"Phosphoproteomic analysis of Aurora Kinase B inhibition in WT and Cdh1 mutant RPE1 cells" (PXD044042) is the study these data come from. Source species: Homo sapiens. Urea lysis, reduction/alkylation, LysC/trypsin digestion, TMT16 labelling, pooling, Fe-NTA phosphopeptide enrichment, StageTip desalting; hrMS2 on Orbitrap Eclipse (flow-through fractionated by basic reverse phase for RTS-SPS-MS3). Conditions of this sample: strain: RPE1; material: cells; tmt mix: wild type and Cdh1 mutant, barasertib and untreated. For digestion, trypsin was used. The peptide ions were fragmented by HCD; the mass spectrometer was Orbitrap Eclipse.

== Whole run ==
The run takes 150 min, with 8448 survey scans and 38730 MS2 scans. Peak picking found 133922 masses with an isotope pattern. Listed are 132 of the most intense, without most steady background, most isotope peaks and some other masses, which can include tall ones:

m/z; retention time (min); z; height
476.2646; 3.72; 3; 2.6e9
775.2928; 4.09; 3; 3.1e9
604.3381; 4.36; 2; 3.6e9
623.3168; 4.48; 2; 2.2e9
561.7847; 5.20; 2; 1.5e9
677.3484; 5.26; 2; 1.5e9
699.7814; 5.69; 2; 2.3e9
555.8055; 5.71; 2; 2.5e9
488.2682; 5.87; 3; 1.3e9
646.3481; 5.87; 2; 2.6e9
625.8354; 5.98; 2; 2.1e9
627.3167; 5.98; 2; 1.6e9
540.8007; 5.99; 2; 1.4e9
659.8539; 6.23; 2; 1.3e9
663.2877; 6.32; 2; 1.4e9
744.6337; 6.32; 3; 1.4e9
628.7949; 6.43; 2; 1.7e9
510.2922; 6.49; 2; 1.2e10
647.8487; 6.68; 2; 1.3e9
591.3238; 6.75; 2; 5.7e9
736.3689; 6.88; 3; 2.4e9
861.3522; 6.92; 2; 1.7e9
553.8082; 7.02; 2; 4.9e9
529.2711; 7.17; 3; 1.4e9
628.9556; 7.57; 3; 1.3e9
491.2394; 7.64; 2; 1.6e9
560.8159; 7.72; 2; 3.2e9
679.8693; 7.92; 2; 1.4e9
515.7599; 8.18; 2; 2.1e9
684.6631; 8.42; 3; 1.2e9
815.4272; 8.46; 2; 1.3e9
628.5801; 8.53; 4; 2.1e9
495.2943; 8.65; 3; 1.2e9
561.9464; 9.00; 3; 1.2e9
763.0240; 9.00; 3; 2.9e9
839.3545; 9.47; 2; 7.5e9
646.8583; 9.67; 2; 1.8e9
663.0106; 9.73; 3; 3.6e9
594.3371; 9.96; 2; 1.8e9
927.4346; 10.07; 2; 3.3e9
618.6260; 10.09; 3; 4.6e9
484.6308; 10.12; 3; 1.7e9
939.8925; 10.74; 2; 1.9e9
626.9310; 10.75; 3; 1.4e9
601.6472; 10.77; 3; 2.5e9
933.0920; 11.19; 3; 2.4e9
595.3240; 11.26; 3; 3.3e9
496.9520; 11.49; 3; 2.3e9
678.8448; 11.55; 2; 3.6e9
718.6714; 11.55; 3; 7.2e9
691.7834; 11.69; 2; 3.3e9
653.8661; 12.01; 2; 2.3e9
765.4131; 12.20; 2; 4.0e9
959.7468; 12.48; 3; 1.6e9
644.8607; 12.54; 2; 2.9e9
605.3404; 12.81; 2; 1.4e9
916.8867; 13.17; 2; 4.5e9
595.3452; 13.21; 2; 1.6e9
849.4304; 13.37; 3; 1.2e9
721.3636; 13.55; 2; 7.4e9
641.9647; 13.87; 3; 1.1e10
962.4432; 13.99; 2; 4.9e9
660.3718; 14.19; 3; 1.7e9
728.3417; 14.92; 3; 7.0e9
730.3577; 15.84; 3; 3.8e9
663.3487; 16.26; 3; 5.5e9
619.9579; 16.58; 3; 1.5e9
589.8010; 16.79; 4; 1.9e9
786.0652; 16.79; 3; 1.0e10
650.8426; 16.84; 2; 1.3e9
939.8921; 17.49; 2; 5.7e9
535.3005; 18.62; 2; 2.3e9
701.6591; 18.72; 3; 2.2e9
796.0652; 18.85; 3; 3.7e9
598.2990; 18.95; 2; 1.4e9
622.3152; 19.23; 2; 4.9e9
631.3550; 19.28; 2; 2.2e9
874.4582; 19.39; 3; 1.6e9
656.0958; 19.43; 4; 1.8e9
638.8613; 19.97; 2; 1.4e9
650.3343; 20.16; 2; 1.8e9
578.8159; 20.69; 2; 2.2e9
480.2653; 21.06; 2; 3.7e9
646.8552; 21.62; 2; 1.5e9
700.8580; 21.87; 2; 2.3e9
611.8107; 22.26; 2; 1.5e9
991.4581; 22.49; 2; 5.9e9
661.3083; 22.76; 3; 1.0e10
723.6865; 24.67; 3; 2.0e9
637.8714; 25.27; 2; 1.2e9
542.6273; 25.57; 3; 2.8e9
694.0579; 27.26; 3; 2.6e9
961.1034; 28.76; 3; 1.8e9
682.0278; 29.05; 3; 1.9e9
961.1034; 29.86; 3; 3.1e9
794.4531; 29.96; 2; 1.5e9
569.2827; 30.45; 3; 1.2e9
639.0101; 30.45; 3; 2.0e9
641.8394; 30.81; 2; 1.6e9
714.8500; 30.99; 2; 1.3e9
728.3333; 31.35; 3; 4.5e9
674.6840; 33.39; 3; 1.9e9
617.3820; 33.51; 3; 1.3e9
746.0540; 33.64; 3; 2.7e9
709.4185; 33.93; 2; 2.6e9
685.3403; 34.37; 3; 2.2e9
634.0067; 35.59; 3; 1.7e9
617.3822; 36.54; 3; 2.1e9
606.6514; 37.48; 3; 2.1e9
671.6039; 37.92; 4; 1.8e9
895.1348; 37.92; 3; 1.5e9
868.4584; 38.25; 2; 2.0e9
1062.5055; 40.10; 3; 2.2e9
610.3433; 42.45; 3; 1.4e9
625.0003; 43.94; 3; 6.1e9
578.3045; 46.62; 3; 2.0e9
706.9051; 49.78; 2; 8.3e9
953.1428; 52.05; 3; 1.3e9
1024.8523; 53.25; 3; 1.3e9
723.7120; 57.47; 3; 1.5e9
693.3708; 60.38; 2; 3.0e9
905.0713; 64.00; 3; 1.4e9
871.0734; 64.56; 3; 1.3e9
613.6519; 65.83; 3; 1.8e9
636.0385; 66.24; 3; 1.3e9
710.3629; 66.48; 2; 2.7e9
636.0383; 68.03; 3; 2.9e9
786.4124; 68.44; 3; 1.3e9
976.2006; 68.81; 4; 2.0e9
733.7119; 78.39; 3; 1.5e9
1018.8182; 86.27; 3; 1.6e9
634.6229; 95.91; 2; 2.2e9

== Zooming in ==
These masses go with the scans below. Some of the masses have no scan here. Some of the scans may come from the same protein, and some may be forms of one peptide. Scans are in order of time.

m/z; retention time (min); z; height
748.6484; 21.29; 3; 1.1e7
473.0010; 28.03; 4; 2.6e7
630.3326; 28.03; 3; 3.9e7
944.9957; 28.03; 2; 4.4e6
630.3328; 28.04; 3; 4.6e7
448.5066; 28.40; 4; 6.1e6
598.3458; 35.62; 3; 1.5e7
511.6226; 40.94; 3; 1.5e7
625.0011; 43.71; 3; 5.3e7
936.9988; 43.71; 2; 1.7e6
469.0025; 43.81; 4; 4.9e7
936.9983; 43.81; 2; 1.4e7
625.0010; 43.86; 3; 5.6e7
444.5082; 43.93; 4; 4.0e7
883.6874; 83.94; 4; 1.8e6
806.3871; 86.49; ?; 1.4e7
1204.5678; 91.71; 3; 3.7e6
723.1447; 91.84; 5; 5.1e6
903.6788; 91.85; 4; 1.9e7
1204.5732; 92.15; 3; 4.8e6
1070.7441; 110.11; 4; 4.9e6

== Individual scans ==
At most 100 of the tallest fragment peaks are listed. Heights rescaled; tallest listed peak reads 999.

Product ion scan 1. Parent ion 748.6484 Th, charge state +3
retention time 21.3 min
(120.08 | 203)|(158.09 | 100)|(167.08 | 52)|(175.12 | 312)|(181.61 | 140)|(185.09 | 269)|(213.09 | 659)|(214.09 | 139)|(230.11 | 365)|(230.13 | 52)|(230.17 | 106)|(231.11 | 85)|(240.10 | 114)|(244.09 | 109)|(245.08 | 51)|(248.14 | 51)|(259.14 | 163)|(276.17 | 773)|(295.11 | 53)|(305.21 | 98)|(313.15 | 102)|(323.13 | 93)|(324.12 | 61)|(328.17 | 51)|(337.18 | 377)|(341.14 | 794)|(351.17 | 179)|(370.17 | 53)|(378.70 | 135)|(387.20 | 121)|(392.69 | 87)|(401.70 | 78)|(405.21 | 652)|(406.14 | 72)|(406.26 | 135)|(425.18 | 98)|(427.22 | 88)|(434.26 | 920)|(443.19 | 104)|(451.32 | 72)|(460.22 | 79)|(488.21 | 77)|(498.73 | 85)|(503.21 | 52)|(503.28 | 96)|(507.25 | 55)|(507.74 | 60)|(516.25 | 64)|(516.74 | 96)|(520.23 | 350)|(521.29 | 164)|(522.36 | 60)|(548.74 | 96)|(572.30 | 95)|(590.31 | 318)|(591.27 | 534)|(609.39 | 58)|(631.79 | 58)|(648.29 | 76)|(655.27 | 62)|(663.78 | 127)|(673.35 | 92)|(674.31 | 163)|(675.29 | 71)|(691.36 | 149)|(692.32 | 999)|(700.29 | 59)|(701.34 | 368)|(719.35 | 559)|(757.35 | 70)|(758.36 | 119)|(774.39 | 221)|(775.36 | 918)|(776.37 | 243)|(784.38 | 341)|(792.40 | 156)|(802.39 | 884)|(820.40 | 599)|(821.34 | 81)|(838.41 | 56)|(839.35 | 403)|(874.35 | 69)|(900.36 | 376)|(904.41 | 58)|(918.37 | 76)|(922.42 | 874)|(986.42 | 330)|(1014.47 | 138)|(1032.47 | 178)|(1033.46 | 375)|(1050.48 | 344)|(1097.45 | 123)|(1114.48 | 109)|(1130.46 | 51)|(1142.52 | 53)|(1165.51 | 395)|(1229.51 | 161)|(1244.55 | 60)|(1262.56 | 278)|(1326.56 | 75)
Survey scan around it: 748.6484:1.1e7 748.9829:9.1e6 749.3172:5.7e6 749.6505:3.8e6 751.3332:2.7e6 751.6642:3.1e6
Peak identities: 120.08 [Imm-F], 158.09 [y1-NH3], 175.12 [y1], 185.09 [PD-CO internal], 213.09 [PD internal], 244.09 [DQ internal], 245.08 [DE internal], 259.14 [y2-NH3], 276.17 [y2], 295.11 [FM(+15.99) internal], 305.21 [tag ion], 341.14 [PDQ internal], 387.20 [y3-H2O], 405.21 [y3], 406.26 [a1], 434.26 [b1], 488.21 [PDQF internal], 503.21 [y4-NH3], 503.28 [b2-H2O], 520.23 [y4], 521.29 [b2], 548.74 [y9-H2O^2+], 590.31 [b3-H3PO4], 591.27 [y5], 631.79 [y11-CH4SO^2+], 655.27 [y11-NH3^2+], 663.78 [y11^2+], 674.31 [y6-H2O], 675.29 [y6-NH3], 692.32 [y6], 719.35 [b4-H3PO4], 775.36 [y7-CH4SO], 820.40 [b5-H3PO4], 821.34 [y7-H2O], 839.35 [y7], 900.36 [b5-H2O], 918.37 [b5], 922.42 [y8-CH4SO], 986.42 [y8], 1032.47 [b7-H3PO4], 1050.48 [y9-CH4SO], 1097.45 [y9-NH3], 1114.48 [y9], 1130.46 [b7], 1165.51 [y10-CH4SO], 1229.51 [y10], 1262.56 [y11-CH4SO], 1326.56 [y11]
Putative peptide: (+304.21)-ESS(+79.97)ETPDQFM(+15.99)TADETR
Conf.: very likely
Source protein: CD44 antigen (CD44, P16070)

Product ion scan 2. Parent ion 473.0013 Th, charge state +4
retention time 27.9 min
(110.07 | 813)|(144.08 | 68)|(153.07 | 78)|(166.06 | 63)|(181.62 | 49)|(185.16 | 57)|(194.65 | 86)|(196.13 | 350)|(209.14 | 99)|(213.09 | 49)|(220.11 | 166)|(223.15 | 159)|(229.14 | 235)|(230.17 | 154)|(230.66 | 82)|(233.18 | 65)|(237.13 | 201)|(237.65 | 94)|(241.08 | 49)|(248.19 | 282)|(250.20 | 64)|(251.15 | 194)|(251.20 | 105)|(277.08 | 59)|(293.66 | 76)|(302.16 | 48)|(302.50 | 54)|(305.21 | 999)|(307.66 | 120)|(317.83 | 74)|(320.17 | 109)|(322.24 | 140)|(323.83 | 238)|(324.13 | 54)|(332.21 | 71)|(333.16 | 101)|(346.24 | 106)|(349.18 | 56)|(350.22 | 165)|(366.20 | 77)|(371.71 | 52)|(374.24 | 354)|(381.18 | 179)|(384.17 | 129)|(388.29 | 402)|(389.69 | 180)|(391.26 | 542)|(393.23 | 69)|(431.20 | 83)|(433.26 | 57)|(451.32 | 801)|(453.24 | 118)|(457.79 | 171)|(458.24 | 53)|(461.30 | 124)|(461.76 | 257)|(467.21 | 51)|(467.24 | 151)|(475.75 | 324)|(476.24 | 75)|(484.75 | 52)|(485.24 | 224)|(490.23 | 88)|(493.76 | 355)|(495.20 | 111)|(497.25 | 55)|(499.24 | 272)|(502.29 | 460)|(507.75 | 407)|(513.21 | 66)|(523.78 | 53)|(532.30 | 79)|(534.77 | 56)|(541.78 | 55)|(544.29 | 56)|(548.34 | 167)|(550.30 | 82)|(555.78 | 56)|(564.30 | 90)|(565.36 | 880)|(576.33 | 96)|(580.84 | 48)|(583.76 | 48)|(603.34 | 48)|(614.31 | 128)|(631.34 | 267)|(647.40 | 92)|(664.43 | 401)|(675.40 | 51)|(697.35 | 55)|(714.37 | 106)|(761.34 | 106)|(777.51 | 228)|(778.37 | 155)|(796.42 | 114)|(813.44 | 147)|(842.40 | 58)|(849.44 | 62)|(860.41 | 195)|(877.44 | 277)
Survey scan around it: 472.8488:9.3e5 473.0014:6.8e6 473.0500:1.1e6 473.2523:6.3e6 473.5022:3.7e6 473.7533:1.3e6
Peak identities: 110.07 [Imm-H], 305.21 [tag ion], 350.22 [VHL internal], 384.17 [M(+15.99)VH internal], 451.32 [y1], 457.79 [y5^2+], 497.25 [M(+15.99)VHL internal], 502.29 [b2-H3PO4], 507.75 [b6-H3PO4^2+], 513.21 [EM(+15.99)VH internal], 548.34 [y2-NH3], 564.30 [b7-H3PO4^2+], 565.36 [y2], 580.84 [y7^2+], 631.34 [b3-H3PO4], 647.40 [y3-NH3], 664.43 [y3], 777.51 [y4], 778.37 [b4-H3PO4], 877.44 [b5-H3PO4]
Putative peptide: (+304.21)-S(+79.97)QEM(+15.99)VHLVNK(+304.21)
Conf.: near certain
Source protein: CD44 antigen (CD44, P16070)

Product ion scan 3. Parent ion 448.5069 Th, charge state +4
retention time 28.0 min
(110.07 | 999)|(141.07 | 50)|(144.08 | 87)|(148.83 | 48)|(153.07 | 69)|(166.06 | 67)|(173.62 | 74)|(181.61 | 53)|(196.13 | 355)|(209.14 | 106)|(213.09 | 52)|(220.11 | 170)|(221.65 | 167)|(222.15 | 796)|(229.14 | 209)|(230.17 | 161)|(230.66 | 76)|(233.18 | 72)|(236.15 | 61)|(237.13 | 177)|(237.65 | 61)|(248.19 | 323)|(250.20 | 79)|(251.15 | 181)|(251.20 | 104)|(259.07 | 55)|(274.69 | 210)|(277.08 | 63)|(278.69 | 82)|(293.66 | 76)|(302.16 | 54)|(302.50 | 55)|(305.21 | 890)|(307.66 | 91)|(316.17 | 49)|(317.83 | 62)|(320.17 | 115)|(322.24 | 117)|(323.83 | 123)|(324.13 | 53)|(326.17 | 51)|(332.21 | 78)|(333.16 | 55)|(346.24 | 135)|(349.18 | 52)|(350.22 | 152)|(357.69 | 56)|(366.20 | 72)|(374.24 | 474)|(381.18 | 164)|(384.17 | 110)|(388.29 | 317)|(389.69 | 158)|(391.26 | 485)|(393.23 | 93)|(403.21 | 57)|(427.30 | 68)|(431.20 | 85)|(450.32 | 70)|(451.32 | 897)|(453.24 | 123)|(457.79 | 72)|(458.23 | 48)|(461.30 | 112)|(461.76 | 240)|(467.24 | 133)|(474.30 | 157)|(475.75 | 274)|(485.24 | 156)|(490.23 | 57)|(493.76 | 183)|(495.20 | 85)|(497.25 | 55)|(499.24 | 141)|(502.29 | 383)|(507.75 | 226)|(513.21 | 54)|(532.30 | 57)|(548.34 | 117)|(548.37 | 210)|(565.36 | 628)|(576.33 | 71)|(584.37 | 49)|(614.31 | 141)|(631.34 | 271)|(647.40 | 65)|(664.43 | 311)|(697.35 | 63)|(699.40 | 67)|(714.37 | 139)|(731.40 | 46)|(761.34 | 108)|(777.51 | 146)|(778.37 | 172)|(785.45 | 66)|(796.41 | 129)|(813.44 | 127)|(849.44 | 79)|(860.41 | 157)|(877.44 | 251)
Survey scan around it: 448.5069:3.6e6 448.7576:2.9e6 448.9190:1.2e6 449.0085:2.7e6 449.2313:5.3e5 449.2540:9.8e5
Against scan 2, this peptide measures about 97.98 Da lighter. Recurring here: scan 2's y1, y2, y3, y4 and y5^2+.
Peak identities: 110.07 [Imm-H], 305.21 [tag ion], 346.24 [a1], 350.22 [VHL internal], 374.24 [b1], 384.17 [M(+15.99)VH internal], 451.32 [y1], 457.79 [y5^2+], 474.30 [a2], 497.25 [M(+15.99)VHL internal], 499.24 [b6-NH3^2+], 502.29 [b2], 507.75 [b6^2+], 513.21 [EM(+15.99)VH internal], 548.34 [y2-NH3], 565.36 [y2], 614.31 [b3-NH3], 631.34 [b3], 647.40 [y3-NH3], 664.43 [y3], 714.37 [b4-CH4SO], 761.34 [b4-NH3], 777.51 [y4], 778.37 [b4], 813.44 [b5-CH4SO], 849.44 [a5], 860.41 [b5-NH3], 877.44 [b5]
Putative peptide: (+304.21)-S(-18.01)QEM(+15.99)VHLVNK(+304.21)
Conf.: very likely
Source protein: CD44 antigen (CD44, P16070)

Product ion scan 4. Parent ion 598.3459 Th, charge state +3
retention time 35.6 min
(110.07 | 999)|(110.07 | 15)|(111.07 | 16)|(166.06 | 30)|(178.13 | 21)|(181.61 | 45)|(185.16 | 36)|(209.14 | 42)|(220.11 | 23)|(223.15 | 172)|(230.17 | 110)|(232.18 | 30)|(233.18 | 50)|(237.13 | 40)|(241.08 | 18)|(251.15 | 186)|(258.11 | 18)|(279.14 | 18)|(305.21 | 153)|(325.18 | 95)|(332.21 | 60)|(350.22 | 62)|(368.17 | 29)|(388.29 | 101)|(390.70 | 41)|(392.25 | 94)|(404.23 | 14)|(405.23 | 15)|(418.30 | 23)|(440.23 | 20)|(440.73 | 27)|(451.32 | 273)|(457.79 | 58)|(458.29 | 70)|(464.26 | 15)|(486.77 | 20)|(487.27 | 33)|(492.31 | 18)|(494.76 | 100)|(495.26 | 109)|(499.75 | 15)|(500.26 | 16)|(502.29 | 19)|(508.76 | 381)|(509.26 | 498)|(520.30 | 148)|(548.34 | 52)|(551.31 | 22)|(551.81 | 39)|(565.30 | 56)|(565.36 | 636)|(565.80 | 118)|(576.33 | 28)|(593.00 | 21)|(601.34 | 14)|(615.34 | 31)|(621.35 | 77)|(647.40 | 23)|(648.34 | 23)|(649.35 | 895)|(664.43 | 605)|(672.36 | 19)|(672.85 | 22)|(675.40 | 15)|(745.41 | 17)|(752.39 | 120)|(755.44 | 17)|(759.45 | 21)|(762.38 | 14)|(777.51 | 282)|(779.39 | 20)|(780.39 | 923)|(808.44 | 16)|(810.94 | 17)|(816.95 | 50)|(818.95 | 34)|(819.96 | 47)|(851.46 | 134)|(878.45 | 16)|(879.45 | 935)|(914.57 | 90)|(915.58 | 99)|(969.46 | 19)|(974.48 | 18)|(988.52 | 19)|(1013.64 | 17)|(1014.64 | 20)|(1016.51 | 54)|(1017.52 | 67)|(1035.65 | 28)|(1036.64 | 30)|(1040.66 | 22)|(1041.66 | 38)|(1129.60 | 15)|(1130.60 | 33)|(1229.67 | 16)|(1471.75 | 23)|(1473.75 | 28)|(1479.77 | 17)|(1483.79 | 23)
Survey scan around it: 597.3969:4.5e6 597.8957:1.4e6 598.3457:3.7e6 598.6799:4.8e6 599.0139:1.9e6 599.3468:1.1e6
Against scan 3, the neutral mass is about 2.02 Da heavier. Recurring here: that scan's y1, y2, y3, y4 and y5^2+. Moved by the same mass, divided by the ion's charge: scan 3's b4 to 780.39, b5 to 879.45, b6^2+ to 508.76.
Peak identities: 110.07 [Imm-H], 209.14 [VH-CO internal], 223.15 [HL-CO internal], 237.13 [VH internal], 251.15 [HL internal], 258.11 [QE internal], 305.21 [tag ion], 350.22 [VHL internal], 368.17 [MVH internal], 392.25 [b1], 451.32 [y1], 457.79 [y5^2+], 464.26 [HLVN internal], 492.31 [a2], 499.75 [b6-H2O^2+], 500.26 [b6-H2O^2+ isotope], 502.29 [b2-H2O], 508.76 [b6^2+], 520.30 [b2], 548.34 [y2-NH3], 565.30 [b7^2+], 565.36 [y2], 621.35 [a3], 647.40 [y3-NH3], 649.35 [b3], 664.43 [y3], 752.39 [a4], 762.38 [b4-H2O], 777.51 [y4], 780.39 [b4], 851.46 [a5], 879.45 [b5], 914.57 [y5], 915.58 [y5 isotope], 988.52 [a6], 1013.64 [y6], 1014.64 [y6 isotope], 1016.51 [b6], 1017.52 [b6 isotope], 1129.60 [b7]
Putative peptide: (+304.21)-SQEMVHLVNK(+304.21)
Conf.: near certain
Source protein: CD44 antigen (CD44, P16070)

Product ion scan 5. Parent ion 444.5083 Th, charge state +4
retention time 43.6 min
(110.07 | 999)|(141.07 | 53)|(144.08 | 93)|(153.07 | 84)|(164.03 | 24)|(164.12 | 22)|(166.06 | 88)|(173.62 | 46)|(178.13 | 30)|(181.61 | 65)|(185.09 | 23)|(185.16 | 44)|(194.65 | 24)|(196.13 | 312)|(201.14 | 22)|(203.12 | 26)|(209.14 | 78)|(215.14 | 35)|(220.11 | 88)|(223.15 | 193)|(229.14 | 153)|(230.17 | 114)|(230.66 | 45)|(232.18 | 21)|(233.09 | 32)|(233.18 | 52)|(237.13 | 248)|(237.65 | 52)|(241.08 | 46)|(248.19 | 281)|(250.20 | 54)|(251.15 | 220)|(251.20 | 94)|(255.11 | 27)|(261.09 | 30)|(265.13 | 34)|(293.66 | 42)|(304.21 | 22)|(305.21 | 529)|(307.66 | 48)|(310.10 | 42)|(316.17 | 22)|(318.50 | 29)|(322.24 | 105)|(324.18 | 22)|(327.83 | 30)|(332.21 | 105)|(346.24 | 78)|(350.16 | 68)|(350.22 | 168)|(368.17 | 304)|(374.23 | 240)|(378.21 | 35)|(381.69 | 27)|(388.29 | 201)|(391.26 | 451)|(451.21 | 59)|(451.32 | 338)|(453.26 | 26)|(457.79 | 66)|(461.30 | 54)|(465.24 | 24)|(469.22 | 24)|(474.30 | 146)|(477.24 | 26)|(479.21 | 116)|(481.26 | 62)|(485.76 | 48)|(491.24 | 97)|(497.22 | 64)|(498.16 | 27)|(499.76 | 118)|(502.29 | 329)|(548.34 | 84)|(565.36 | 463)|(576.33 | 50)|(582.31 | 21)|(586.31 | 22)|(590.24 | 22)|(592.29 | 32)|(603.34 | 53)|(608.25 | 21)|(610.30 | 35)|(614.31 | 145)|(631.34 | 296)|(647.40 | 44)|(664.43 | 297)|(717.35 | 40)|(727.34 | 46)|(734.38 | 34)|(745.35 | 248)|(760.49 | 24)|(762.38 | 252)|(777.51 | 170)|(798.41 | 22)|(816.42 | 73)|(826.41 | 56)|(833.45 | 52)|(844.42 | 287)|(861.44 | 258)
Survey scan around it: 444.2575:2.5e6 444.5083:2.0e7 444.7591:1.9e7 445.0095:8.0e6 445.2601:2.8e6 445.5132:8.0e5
Relative to scan 3, the neutral mass is about 15.99 Da lighter. Shared peaks include scan 3's b1, b2, b3, y1, y2, y3, y4 and y5^2+. Moved by the same mass, divided by the ion's charge: scan 3's b4 to 762.38, b5 to 861.44, b6^2+ to 499.76.
Peak identities: 110.07 [Imm-H], 209.14 [VH-CO internal], 223.15 [HL-CO internal], 233.09 [EM-CO internal], 237.13 [VH internal], 251.15 [HL internal], 261.09 [EM internal], 305.21 [tag ion], 346.24 [a1], 350.22 [VHL internal], 368.17 [MVH internal], 374.23 [b1], 451.32 [y1], 457.79 [y5^2+], 474.30 [a2], 481.26 [MVHL internal], 491.24 [b6-NH3^2+], 497.22 [EMVH internal], 499.76 [b6^2+], 502.29 [b2], 548.34 [y2-NH3], 565.36 [y2], 603.34 [a3], 614.31 [b3-NH3], 631.34 [b3], 647.40 [y3-NH3], 664.43 [y3], 734.38 [a4], 745.35 [b4-NH3], 760.49 [y4-NH3], 762.38 [b4], 777.51 [y4], 833.45 [a5], 844.42 [b5-NH3], 861.44 [b5]
Putative peptide: (+304.21)-S(-18.01)QEMVHLVNK(+304.21)
Conf.: very likely
Source protein: CD44 antigen (CD44, P16070)

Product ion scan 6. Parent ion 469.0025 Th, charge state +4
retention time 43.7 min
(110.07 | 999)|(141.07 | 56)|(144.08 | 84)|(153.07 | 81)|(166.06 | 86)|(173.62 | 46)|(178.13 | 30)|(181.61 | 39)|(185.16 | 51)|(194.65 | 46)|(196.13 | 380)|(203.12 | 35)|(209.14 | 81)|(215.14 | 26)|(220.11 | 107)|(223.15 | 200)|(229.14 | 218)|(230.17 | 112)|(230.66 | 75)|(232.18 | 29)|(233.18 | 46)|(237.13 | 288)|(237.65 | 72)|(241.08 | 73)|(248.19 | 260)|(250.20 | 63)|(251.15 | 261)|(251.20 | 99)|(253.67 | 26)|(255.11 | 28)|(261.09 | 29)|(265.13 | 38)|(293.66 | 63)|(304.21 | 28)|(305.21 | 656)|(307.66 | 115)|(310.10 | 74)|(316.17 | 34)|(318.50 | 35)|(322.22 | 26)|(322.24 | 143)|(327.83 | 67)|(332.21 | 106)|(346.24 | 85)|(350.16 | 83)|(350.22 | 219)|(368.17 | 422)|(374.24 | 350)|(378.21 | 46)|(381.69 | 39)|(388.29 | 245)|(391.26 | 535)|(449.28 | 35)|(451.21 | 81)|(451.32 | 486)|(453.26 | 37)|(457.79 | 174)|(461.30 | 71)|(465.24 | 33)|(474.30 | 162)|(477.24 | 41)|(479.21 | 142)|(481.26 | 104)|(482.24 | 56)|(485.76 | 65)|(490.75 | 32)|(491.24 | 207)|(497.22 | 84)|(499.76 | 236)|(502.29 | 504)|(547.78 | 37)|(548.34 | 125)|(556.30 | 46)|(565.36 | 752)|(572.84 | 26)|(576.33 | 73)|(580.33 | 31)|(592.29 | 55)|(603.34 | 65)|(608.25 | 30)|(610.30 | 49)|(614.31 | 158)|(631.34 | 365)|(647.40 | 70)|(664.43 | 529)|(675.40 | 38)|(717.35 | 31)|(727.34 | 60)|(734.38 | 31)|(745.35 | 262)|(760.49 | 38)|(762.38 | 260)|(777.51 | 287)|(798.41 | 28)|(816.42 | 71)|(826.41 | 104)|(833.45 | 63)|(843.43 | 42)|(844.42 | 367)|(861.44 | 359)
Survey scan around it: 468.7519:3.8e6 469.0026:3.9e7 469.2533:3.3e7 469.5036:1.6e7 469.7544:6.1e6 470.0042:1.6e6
Against scan 2, the neutral mass is about 16.00 Da lighter. Recurring here: scan 2's y1, y2, y3, y4 and y5^2+. Moved by the same mass, divided by the ion's charge: scan 2's y7^2+ to 572.84.
Peak identities: 110.07 [Imm-H], 305.21 [tag ion], 350.22 [VHL internal], 368.17 [MVH internal], 449.28 [y5-NH3^2+], 451.32 [y1], 457.79 [y5^2+], 481.26 [MVHL internal], 497.22 [EMVH internal], 499.76 [b6-H3PO4^2+], 502.29 [b2-H3PO4], 548.34 [y2-NH3], 556.30 [b7-H3PO4^2+], 565.36 [y2], 572.84 [y7^2+], 631.34 [b3-H3PO4], 647.40 [y3-NH3], 664.43 [y3], 760.49 [y4-NH3], 762.38 [b4-H3PO4], 777.51 [y4], 861.44 [b5-H3PO4]
Putative peptide: (+304.21)-S(+79.97)QEMVHLVNK(+304.21)
Conf.: near certain
Source protein: CD44 antigen (CD44, P16070)

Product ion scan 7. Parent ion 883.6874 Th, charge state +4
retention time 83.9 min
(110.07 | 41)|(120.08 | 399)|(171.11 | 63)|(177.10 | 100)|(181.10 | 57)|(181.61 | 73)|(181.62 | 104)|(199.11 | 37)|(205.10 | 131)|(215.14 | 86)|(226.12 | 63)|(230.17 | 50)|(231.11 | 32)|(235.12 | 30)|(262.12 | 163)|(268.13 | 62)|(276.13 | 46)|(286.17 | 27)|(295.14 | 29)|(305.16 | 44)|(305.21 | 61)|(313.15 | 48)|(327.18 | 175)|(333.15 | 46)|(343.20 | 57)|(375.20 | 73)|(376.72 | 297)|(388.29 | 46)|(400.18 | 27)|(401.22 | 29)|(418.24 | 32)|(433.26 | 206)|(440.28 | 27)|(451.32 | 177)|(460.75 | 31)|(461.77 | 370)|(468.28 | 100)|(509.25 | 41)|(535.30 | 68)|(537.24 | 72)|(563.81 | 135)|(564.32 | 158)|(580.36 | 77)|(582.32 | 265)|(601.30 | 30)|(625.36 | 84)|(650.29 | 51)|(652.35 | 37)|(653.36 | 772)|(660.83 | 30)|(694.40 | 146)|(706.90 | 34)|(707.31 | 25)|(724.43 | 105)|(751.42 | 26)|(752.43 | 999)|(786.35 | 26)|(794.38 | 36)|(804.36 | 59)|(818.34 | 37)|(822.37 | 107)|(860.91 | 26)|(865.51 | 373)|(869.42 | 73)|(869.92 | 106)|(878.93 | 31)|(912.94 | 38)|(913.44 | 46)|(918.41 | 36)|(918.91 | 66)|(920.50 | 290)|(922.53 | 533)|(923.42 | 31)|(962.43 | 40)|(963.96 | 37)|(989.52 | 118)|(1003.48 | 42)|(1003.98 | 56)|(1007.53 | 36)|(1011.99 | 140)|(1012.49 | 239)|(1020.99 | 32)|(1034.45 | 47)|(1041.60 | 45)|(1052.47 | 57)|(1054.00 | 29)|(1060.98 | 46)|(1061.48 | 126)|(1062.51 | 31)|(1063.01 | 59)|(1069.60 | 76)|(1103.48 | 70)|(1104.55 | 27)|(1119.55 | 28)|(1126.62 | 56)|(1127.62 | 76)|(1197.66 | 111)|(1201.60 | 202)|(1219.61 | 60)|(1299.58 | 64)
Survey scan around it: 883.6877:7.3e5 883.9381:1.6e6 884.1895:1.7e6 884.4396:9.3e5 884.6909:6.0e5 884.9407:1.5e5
Peak identities: 110.07 [Imm-H], 120.08 [Imm-F], 171.11 [AV internal], 177.10 [GF-CO internal], 181.10 [TP-H2O internal], 199.11 [TP internal], 205.10 [GF internal], 215.14 [LT internal], 226.12 [PQ internal], 235.12 [HP internal], 262.12 [GFG internal], 276.13 [FGA internal], 286.17 [ALT internal], 295.14 [SPQ-H2O internal], 305.21 [tag ion], 313.15 [SPQ internal], 333.15 [GFGA internal], 343.20 [GALT internal], 375.20 [LGFG internal], 400.18 [SPQS internal], 440.28 [a1], 451.32 [y1], 460.75 [y5^2+], 468.28 [b1], 537.24 [PQSSH internal], 564.32 [b2-H2O], 580.36 [y2], 582.32 [b2], 601.30 [y8-H3PO4^2+], 625.36 [a3], 650.29 [y8^2+], 653.36 [b3], 694.40 [y3], 724.43 [a4], 752.43 [b4], 865.51 [b5], 869.42 [y13-H3PO4^2+], 869.92 [y13-H3PO4^2+ isotope], 912.94 [y14-H3PO4^2+], 913.44 [y14-H3PO4^2+ isotope], 918.41 [y13^2+], 918.91 [y13^2+ isotope], 920.50 [y5], 922.53 [b6], 989.52 [y6-H3PO4], 1011.99 [y16-H3PO4^2+], 1012.49 [y16-H3PO4^2+ isotope], 1041.60 [a7], 1052.47 [y16-NH3^2+], 1060.98 [y16^2+], 1062.51 [y17-H3PO4^2+], 1063.01 [y17-H3PO4^2+ isotope], 1069.60 [b7], 1104.55 [y7-H3PO4], 1126.62 [b8], 1127.62 [b8 isotope], 1197.66 [b9], 1201.60 [y8-H3PO4], 1299.58 [y8]
Putative peptide: (+304.21)-YNAVLGFGALTPTSPQSSHPDS(+79.97)PENEK(+304.21)
Conf.: near certain
Source protein: PHD finger protein 21A (PHF21A, Q96BD5)

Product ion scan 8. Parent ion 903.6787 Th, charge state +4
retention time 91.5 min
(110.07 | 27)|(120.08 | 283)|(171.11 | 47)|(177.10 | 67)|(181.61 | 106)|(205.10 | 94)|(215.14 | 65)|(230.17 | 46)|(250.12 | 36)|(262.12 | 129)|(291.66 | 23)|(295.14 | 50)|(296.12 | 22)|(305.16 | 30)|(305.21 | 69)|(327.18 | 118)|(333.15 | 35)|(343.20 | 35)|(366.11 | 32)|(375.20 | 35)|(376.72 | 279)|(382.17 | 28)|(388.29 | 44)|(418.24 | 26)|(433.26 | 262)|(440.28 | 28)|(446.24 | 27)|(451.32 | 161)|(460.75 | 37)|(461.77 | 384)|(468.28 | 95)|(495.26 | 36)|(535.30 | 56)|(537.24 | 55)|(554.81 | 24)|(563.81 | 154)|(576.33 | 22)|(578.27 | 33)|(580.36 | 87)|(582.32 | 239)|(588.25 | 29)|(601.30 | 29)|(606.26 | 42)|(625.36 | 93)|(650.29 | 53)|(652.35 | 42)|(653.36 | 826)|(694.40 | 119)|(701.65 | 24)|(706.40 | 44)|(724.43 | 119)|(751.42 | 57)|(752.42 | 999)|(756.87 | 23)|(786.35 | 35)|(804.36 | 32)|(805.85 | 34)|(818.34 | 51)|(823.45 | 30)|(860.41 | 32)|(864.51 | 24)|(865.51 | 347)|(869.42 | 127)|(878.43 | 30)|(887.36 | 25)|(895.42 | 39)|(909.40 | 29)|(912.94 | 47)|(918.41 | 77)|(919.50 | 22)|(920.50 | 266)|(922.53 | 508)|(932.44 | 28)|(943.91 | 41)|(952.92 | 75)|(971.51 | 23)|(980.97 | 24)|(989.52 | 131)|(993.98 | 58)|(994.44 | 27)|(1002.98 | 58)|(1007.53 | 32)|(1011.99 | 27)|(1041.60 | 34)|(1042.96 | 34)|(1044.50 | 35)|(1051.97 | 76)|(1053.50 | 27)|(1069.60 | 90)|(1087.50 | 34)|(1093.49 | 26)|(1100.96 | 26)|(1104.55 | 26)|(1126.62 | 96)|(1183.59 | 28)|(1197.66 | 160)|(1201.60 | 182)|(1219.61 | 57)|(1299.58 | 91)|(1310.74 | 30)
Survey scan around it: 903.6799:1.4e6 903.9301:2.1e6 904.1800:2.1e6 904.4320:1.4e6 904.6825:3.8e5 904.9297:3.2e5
Against scan 7, this peptide measures about 79.97 Da heavier. Recurring here: scan 7's y1, y2, y3, y5, y5^2+, y8, y8^2+ and y13^2+. Moved by the same mass, divided by the ion's charge: scan 7's y16^2+ to 1100.96.
Peak identities: 110.07 [Imm-H], 120.08 [Imm-F], 171.11 [AV internal], 177.10 [GF-CO internal], 205.10 [GF internal], 215.14 [LT internal], 262.12 [GFG internal], 305.21 [tag ion], 333.15 [GFGA internal], 343.20 [GALT internal], 366.11 [PTS(+79.97) internal], 375.20 [LGFG internal], 440.28 [a1], 451.32 [y1], 460.75 [y5^2+], 468.28 [b1], 495.26 [y6-H3PO4^2+], 537.24 [PQSSH internal], 580.36 [y2], 582.32 [b2], 601.30 [y8-H3PO4^2+], 625.36 [a3], 650.29 [y8^2+], 653.36 [b3], 694.40 [y3], 724.43 [a4], 752.42 [b4], 756.87 [y11-H3PO4^2+], 805.85 [y11^2+], 823.45 [y4], 865.51 [b5], 869.42 [y13-H3PO4^2+], 909.40 [y13-H2O^2+], 918.41 [y13^2+], 920.50 [y5], 922.53 [b6], 952.92 [y14-H3PO4^2+], 989.52 [y6-H3PO4], 1041.60 [a7], 1051.97 [y16-H3PO4^2+], 1069.60 [b7], 1087.50 [y6], 1100.96 [y16^2+], 1104.55 [y7-H3PO4], 1126.62 [b8], 1197.66 [b9], 1201.60 [y8-H3PO4], 1299.58 [y8], 1310.74 [b10]
Putative peptide: (+304.21)-YNAVLGFGALTPTS(+79.97)PQSSHPDS(+79.97)PENEK(+304.21)
Conf.: very likely
Other possibilities: (+304.21)-YNAVLGFGALTPT(+79.97)SPQSSHPDS(+79.97)PENEK(+304.21) [long shot]
The site of the modification is ambiguous.
Source protein: PHD finger protein 21A (PHF21A, Q96BD5)

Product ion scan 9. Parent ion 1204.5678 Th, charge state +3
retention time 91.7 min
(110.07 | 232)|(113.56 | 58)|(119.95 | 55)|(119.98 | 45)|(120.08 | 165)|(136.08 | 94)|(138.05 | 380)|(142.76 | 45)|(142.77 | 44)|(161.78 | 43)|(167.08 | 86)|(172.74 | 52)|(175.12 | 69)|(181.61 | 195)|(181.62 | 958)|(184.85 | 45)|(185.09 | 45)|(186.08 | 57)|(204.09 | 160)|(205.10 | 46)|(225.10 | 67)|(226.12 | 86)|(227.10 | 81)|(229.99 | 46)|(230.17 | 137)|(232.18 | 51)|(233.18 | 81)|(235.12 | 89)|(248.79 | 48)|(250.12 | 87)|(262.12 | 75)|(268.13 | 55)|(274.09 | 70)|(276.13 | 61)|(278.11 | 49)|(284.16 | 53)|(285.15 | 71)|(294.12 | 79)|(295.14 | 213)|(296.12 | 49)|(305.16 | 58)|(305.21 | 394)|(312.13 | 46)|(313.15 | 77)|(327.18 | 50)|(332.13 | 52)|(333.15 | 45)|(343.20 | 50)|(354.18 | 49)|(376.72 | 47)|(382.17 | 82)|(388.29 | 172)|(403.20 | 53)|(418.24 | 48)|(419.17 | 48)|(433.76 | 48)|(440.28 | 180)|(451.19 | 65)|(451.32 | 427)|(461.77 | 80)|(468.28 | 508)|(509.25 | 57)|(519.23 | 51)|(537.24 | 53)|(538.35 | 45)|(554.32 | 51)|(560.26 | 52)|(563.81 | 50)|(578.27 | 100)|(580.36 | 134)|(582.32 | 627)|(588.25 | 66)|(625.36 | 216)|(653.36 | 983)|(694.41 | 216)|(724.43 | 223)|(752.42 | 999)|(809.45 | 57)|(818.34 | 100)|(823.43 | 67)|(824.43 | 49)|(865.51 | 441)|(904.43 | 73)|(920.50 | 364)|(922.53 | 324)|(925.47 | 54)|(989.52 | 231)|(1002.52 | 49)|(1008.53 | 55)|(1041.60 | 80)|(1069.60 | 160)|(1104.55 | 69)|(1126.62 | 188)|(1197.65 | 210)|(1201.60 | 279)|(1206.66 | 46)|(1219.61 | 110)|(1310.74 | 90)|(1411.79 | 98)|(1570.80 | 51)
Peak identities: 110.07 [Imm-H], 120.08 [Imm-F], 136.08 [Imm-Y], 167.08 [SP-H2O internal], 185.09 [SP internal], 205.10 [GF internal], 226.12 [PQ internal], 227.10 [PE internal], 235.12 [HP internal], 262.12 [GFG internal], 276.13 [FGA internal], 285.15 [NAV internal], 295.14 [SPQ-H2O internal], 305.21 [tag ion], 313.15 [SPQ internal], 333.15 [GFGA internal], 343.20 [GALT internal], 440.28 [a1], 451.32 [y1], 468.28 [b1], 554.32 [a2], 580.36 [y2], 582.32 [b2], 625.36 [a3], 653.36 [b3], 694.41 [y3], 724.43 [a4], 752.42 [b4], 865.51 [b5], 920.50 [y5], 922.53 [b6], 989.52 [y6-H3PO4], 1041.60 [a7], 1069.60 [b7], 1104.55 [y7-H3PO4], 1126.62 [b8], 1197.65 [b9], 1201.60 [y8-H3PO4], 1310.74 [b10], 1411.79 [b11]
Putative peptide: (+304.21)-YNAVLGFGALTPTSPQSS(+79.97)HPDS(+79.97)PENEK(+304.21)
Conf.: long shot
Other possibilities: (+304.21)-YNAVLGFGALTPTSPQS(+79.97)SHPDS(+79.97)PENEK(+304.21) [long shot]; (+304.21)-YNAVLGFGALTPTS(+79.97)PQSSHPDS(+79.97)PENEK(+304.21) [long shot]; (+304.21)-YNAVLGFGALTPT(+79.97)SPQSSHPDS(+79.97)PENEK(+304.21) [long shot]
The site of the modification is ambiguous.
Source protein: PHD finger protein 21A (PHF21A, Q96BD5)

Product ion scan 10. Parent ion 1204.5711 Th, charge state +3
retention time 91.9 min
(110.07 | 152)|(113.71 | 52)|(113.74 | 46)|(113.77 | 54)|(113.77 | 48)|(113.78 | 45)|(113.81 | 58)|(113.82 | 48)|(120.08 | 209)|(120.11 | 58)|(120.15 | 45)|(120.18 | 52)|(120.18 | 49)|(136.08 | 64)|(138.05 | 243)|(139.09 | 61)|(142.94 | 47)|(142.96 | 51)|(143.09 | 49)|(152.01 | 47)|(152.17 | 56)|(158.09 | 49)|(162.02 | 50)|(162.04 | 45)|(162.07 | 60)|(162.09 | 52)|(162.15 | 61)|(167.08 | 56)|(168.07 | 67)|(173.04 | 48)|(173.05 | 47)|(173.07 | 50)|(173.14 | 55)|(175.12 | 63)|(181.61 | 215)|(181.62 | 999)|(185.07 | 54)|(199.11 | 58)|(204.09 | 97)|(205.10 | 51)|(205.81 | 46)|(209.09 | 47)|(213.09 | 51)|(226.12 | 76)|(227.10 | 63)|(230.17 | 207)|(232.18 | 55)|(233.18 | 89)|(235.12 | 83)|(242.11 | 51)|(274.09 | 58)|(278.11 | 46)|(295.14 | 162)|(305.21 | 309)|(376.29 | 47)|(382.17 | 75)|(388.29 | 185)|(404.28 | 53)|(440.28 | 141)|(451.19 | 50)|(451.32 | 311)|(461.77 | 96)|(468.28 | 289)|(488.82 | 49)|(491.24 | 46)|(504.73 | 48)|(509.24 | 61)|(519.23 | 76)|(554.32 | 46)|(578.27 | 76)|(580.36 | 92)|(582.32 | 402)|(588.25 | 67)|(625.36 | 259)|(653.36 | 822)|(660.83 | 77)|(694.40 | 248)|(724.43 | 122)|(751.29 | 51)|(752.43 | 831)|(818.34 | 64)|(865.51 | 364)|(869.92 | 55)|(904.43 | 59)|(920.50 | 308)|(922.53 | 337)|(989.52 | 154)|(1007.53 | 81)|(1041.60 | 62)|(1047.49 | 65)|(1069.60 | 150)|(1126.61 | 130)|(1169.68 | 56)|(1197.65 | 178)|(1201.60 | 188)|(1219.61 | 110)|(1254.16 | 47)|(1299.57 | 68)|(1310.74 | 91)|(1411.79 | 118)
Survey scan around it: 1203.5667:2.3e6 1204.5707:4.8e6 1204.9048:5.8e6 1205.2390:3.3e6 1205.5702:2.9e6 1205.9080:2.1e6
Peak identities: 110.07 [Imm-H], 120.08 [Imm-F], 136.08 [Imm-Y], 199.11 [TP internal], 205.10 [GF internal], 209.09 [PE-H2O internal], 213.09 [PD internal], 226.12 [PQ internal], 227.10 [PE internal], 235.12 [HP internal], 305.21 [tag ion], 440.28 [a1], 451.32 [y1], 468.28 [b1], 554.32 [a2], 580.36 [y2], 582.32 [b2], 625.36 [a3], 653.36 [b3], 694.40 [y3], 724.43 [a4], 752.43 [b4], 865.51 [b5], 920.50 [y5], 922.53 [b6], 989.52 [y6-H3PO4], 1041.60 [a7], 1069.60 [b7], 1126.61 [b8], 1197.65 [b9], 1201.60 [y8-H3PO4], 1299.57 [y8], 1310.74 [b10], 1411.79 [b11]
Putative peptide: (+304.21)-YNAVLGFGALTPTSPQS(+79.97)SHPDS(+79.97)PENEK(+304.21)
Conf.: long shot
Other possibilities: (+304.21)-YNAVLGFGALTPTSPQSS(+79.97)HPDS(+79.97)PENEK(+304.21) [long shot]; (+304.21)-YNAVLGFGALTPTS(+79.97)PQSSHPDS(+79.97)PENEK(+304.21) [long shot]; (+304.21)-YNAVLGFGALTPTS(+79.97)PQSS(+79.97)HPDSPENEK(+304.21) [long shot]
The site of the modification is ambiguous.
Source protein: PHD finger protein 21A (PHF21A, Q96BD5), if the peptide is right

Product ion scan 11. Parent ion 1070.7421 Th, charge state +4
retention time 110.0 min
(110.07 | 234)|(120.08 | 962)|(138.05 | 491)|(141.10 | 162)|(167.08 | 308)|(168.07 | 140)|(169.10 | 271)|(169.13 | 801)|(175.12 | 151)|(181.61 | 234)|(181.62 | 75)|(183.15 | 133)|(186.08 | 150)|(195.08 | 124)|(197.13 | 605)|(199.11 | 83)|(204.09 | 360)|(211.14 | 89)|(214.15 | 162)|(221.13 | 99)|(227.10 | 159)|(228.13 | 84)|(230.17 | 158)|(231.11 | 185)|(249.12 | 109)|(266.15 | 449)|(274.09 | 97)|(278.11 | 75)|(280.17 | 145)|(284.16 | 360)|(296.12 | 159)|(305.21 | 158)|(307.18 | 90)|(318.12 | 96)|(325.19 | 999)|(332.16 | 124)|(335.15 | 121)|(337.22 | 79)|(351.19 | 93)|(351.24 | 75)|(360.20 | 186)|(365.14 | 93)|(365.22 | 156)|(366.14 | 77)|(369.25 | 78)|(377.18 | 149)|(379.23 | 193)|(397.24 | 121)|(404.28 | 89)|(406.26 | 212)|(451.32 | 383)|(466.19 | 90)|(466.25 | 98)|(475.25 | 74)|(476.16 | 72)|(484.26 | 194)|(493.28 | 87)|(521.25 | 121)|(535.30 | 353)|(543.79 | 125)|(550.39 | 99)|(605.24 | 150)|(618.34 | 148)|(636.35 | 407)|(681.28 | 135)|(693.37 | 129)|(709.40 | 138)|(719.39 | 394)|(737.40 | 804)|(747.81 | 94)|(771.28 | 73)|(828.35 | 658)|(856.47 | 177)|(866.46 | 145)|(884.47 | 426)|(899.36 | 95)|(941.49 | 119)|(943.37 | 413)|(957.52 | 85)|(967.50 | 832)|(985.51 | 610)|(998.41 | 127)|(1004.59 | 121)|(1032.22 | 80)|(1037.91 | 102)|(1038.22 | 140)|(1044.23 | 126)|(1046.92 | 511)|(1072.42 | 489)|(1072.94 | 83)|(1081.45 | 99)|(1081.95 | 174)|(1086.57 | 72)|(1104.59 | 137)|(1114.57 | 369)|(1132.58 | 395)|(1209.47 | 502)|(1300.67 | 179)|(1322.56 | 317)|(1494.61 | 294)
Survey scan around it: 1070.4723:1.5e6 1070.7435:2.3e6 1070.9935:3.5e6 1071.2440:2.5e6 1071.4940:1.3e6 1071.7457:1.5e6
Peak identities: 110.07 [Imm-H], 120.08 [Imm-F], 141.10 [PA-CO internal], 169.10 [PA internal], 169.13 [PV-CO internal], 175.12 [y1], 183.15 [LP-CO internal], 197.13 [PV internal], 199.11 [PT internal], 211.14 [LP internal], 221.13 [TF-CO internal], 228.13 [VQ internal], 231.11 [TF-H2O internal], 249.12 [TF internal], 266.15 [PAP internal], 284.16 [PVS internal], 305.21 [tag ion], 318.12 [y2-NH3], 325.19 [PVQ internal], 335.15 [y2], 365.22 [PAPV internal], 397.24 [PVSL internal], 406.26 [b1], 493.28 [PAPVQ internal], 521.25 [y4], 535.30 [b2], 605.24 [y9^2+], 618.34 [b3-H2O], 636.35 [b3], 681.28 [y5], 709.40 [a4], 719.39 [b4-H2O], 737.40 [b4], 747.81 [y12^2+], 828.35 [y6], 856.47 [a5], 866.46 [b5-H2O], 884.47 [b5], 899.36 [y15^2+], 943.37 [y7], 957.52 [a6], 967.50 [b6-H2O], 985.51 [b6], 998.41 [y17^2+], 1072.42 [y8], 1081.45 [y19-H3PO4^2+], 1081.95 [y19-H3PO4^2+ isotope], 1104.59 [a7], 1114.57 [b7-H2O], 1132.58 [b7], 1209.47 [y9], 1300.67 [b9], 1322.56 [y10], 1494.61 [y12]
Putative peptide: (+304.21)-TETTFTFPAPVQPVSLPS(+79.97)PTSTDGDIHEDFC(+57.02)SVC(+57.02)R
Conf.: very likely
Other possibilities: (+304.21)-TETTFTFPAPVQPVS(+79.97)LPSPTSTDGDIHEDFC(+57.02)SVC(+57.02)R [long shot]
The site of the modification is ambiguous.
Source protein: PHD finger protein 21A (PHF21A, Q96BD5)

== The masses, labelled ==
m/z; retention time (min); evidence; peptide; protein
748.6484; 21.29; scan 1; (+304.21)-ESS(+79.97)ETPDQFM(+15.99)TADETR; CD44
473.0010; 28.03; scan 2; (+304.21)-S(+79.97)QEM(+15.99)VHLVNK(+304.21); CD44
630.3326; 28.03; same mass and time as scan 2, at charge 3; (+304.21)-S(+79.97)QEM(+15.99)VHLVNK(+304.21); CD44
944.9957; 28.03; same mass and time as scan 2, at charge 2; (+304.21)-S(+79.97)QEM(+15.99)VHLVNK(+304.21); CD44
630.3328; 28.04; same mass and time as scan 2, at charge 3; (+304.21)-S(+79.97)QEM(+15.99)VHLVNK(+304.21); CD44
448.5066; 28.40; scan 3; (+304.21)-S(-18.01)QEM(+15.99)VHLVNK(+304.21); CD44
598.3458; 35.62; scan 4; (+304.21)-SQEMVHLVNK(+304.21); CD44
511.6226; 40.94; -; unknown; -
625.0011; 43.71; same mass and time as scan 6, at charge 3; (+304.21)-S(+79.97)QEMVHLVNK(+304.21); CD44
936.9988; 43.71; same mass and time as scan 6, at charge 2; (+304.21)-S(+79.97)QEMVHLVNK(+304.21); CD44
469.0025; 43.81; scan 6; (+304.21)-S(+79.97)QEMVHLVNK(+304.21); CD44
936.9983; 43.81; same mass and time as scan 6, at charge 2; (+304.21)-S(+79.97)QEMVHLVNK(+304.21); CD44
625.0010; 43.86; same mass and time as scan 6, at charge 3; (+304.21)-S(+79.97)QEMVHLVNK(+304.21); CD44
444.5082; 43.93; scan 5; (+304.21)-S(-18.01)QEMVHLVNK(+304.21); CD44
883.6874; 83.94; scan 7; (+304.21)-YNAVLGFGALTPTSPQSSHPDS(+79.97)PENEK(+304.21); PHF21A
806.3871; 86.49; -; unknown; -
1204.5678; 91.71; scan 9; (+304.21)-YNAVLGFGALTPTSPQSS(+79.97)HPDS(+79.97)PENEK(+304.21) (site uncertain); PHF21A
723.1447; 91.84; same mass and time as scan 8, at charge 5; (+304.21)-YNAVLGFGALTPTS(+79.97)PQSSHPDS(+79.97)PENEK(+304.21) (site uncertain); PHF21A
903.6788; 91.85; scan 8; (+304.21)-YNAVLGFGALTPTS(+79.97)PQSSHPDS(+79.97)PENEK(+304.21) (site uncertain); PHF21A
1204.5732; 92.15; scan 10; (+304.21)-YNAVLGFGALTPTSPQS(+79.97)SHPDS(+79.97)PENEK(+304.21) (only a guess); PHF21A, if the peptide is right
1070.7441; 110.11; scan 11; (+304.21)-TETTFTFPAPVQPVSLPS(+79.97)PTSTDGDIHEDFC(+57.02)SVC(+57.02)R (site uncertain); PHF21A

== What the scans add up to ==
- Scans 1, 2, 3, 4, 5 and 6: 2 peptides of CD44 antigen (CD44, P16070). These scans cover residues 706-731 of its 742 residues.
- Scans 7, 8, 9 and 11: 2 peptides of PHD finger protein 21A (PHF21A, Q96BD5). These scans cover residues 434-495 of its 680 residues. Scan 10 may belong here too.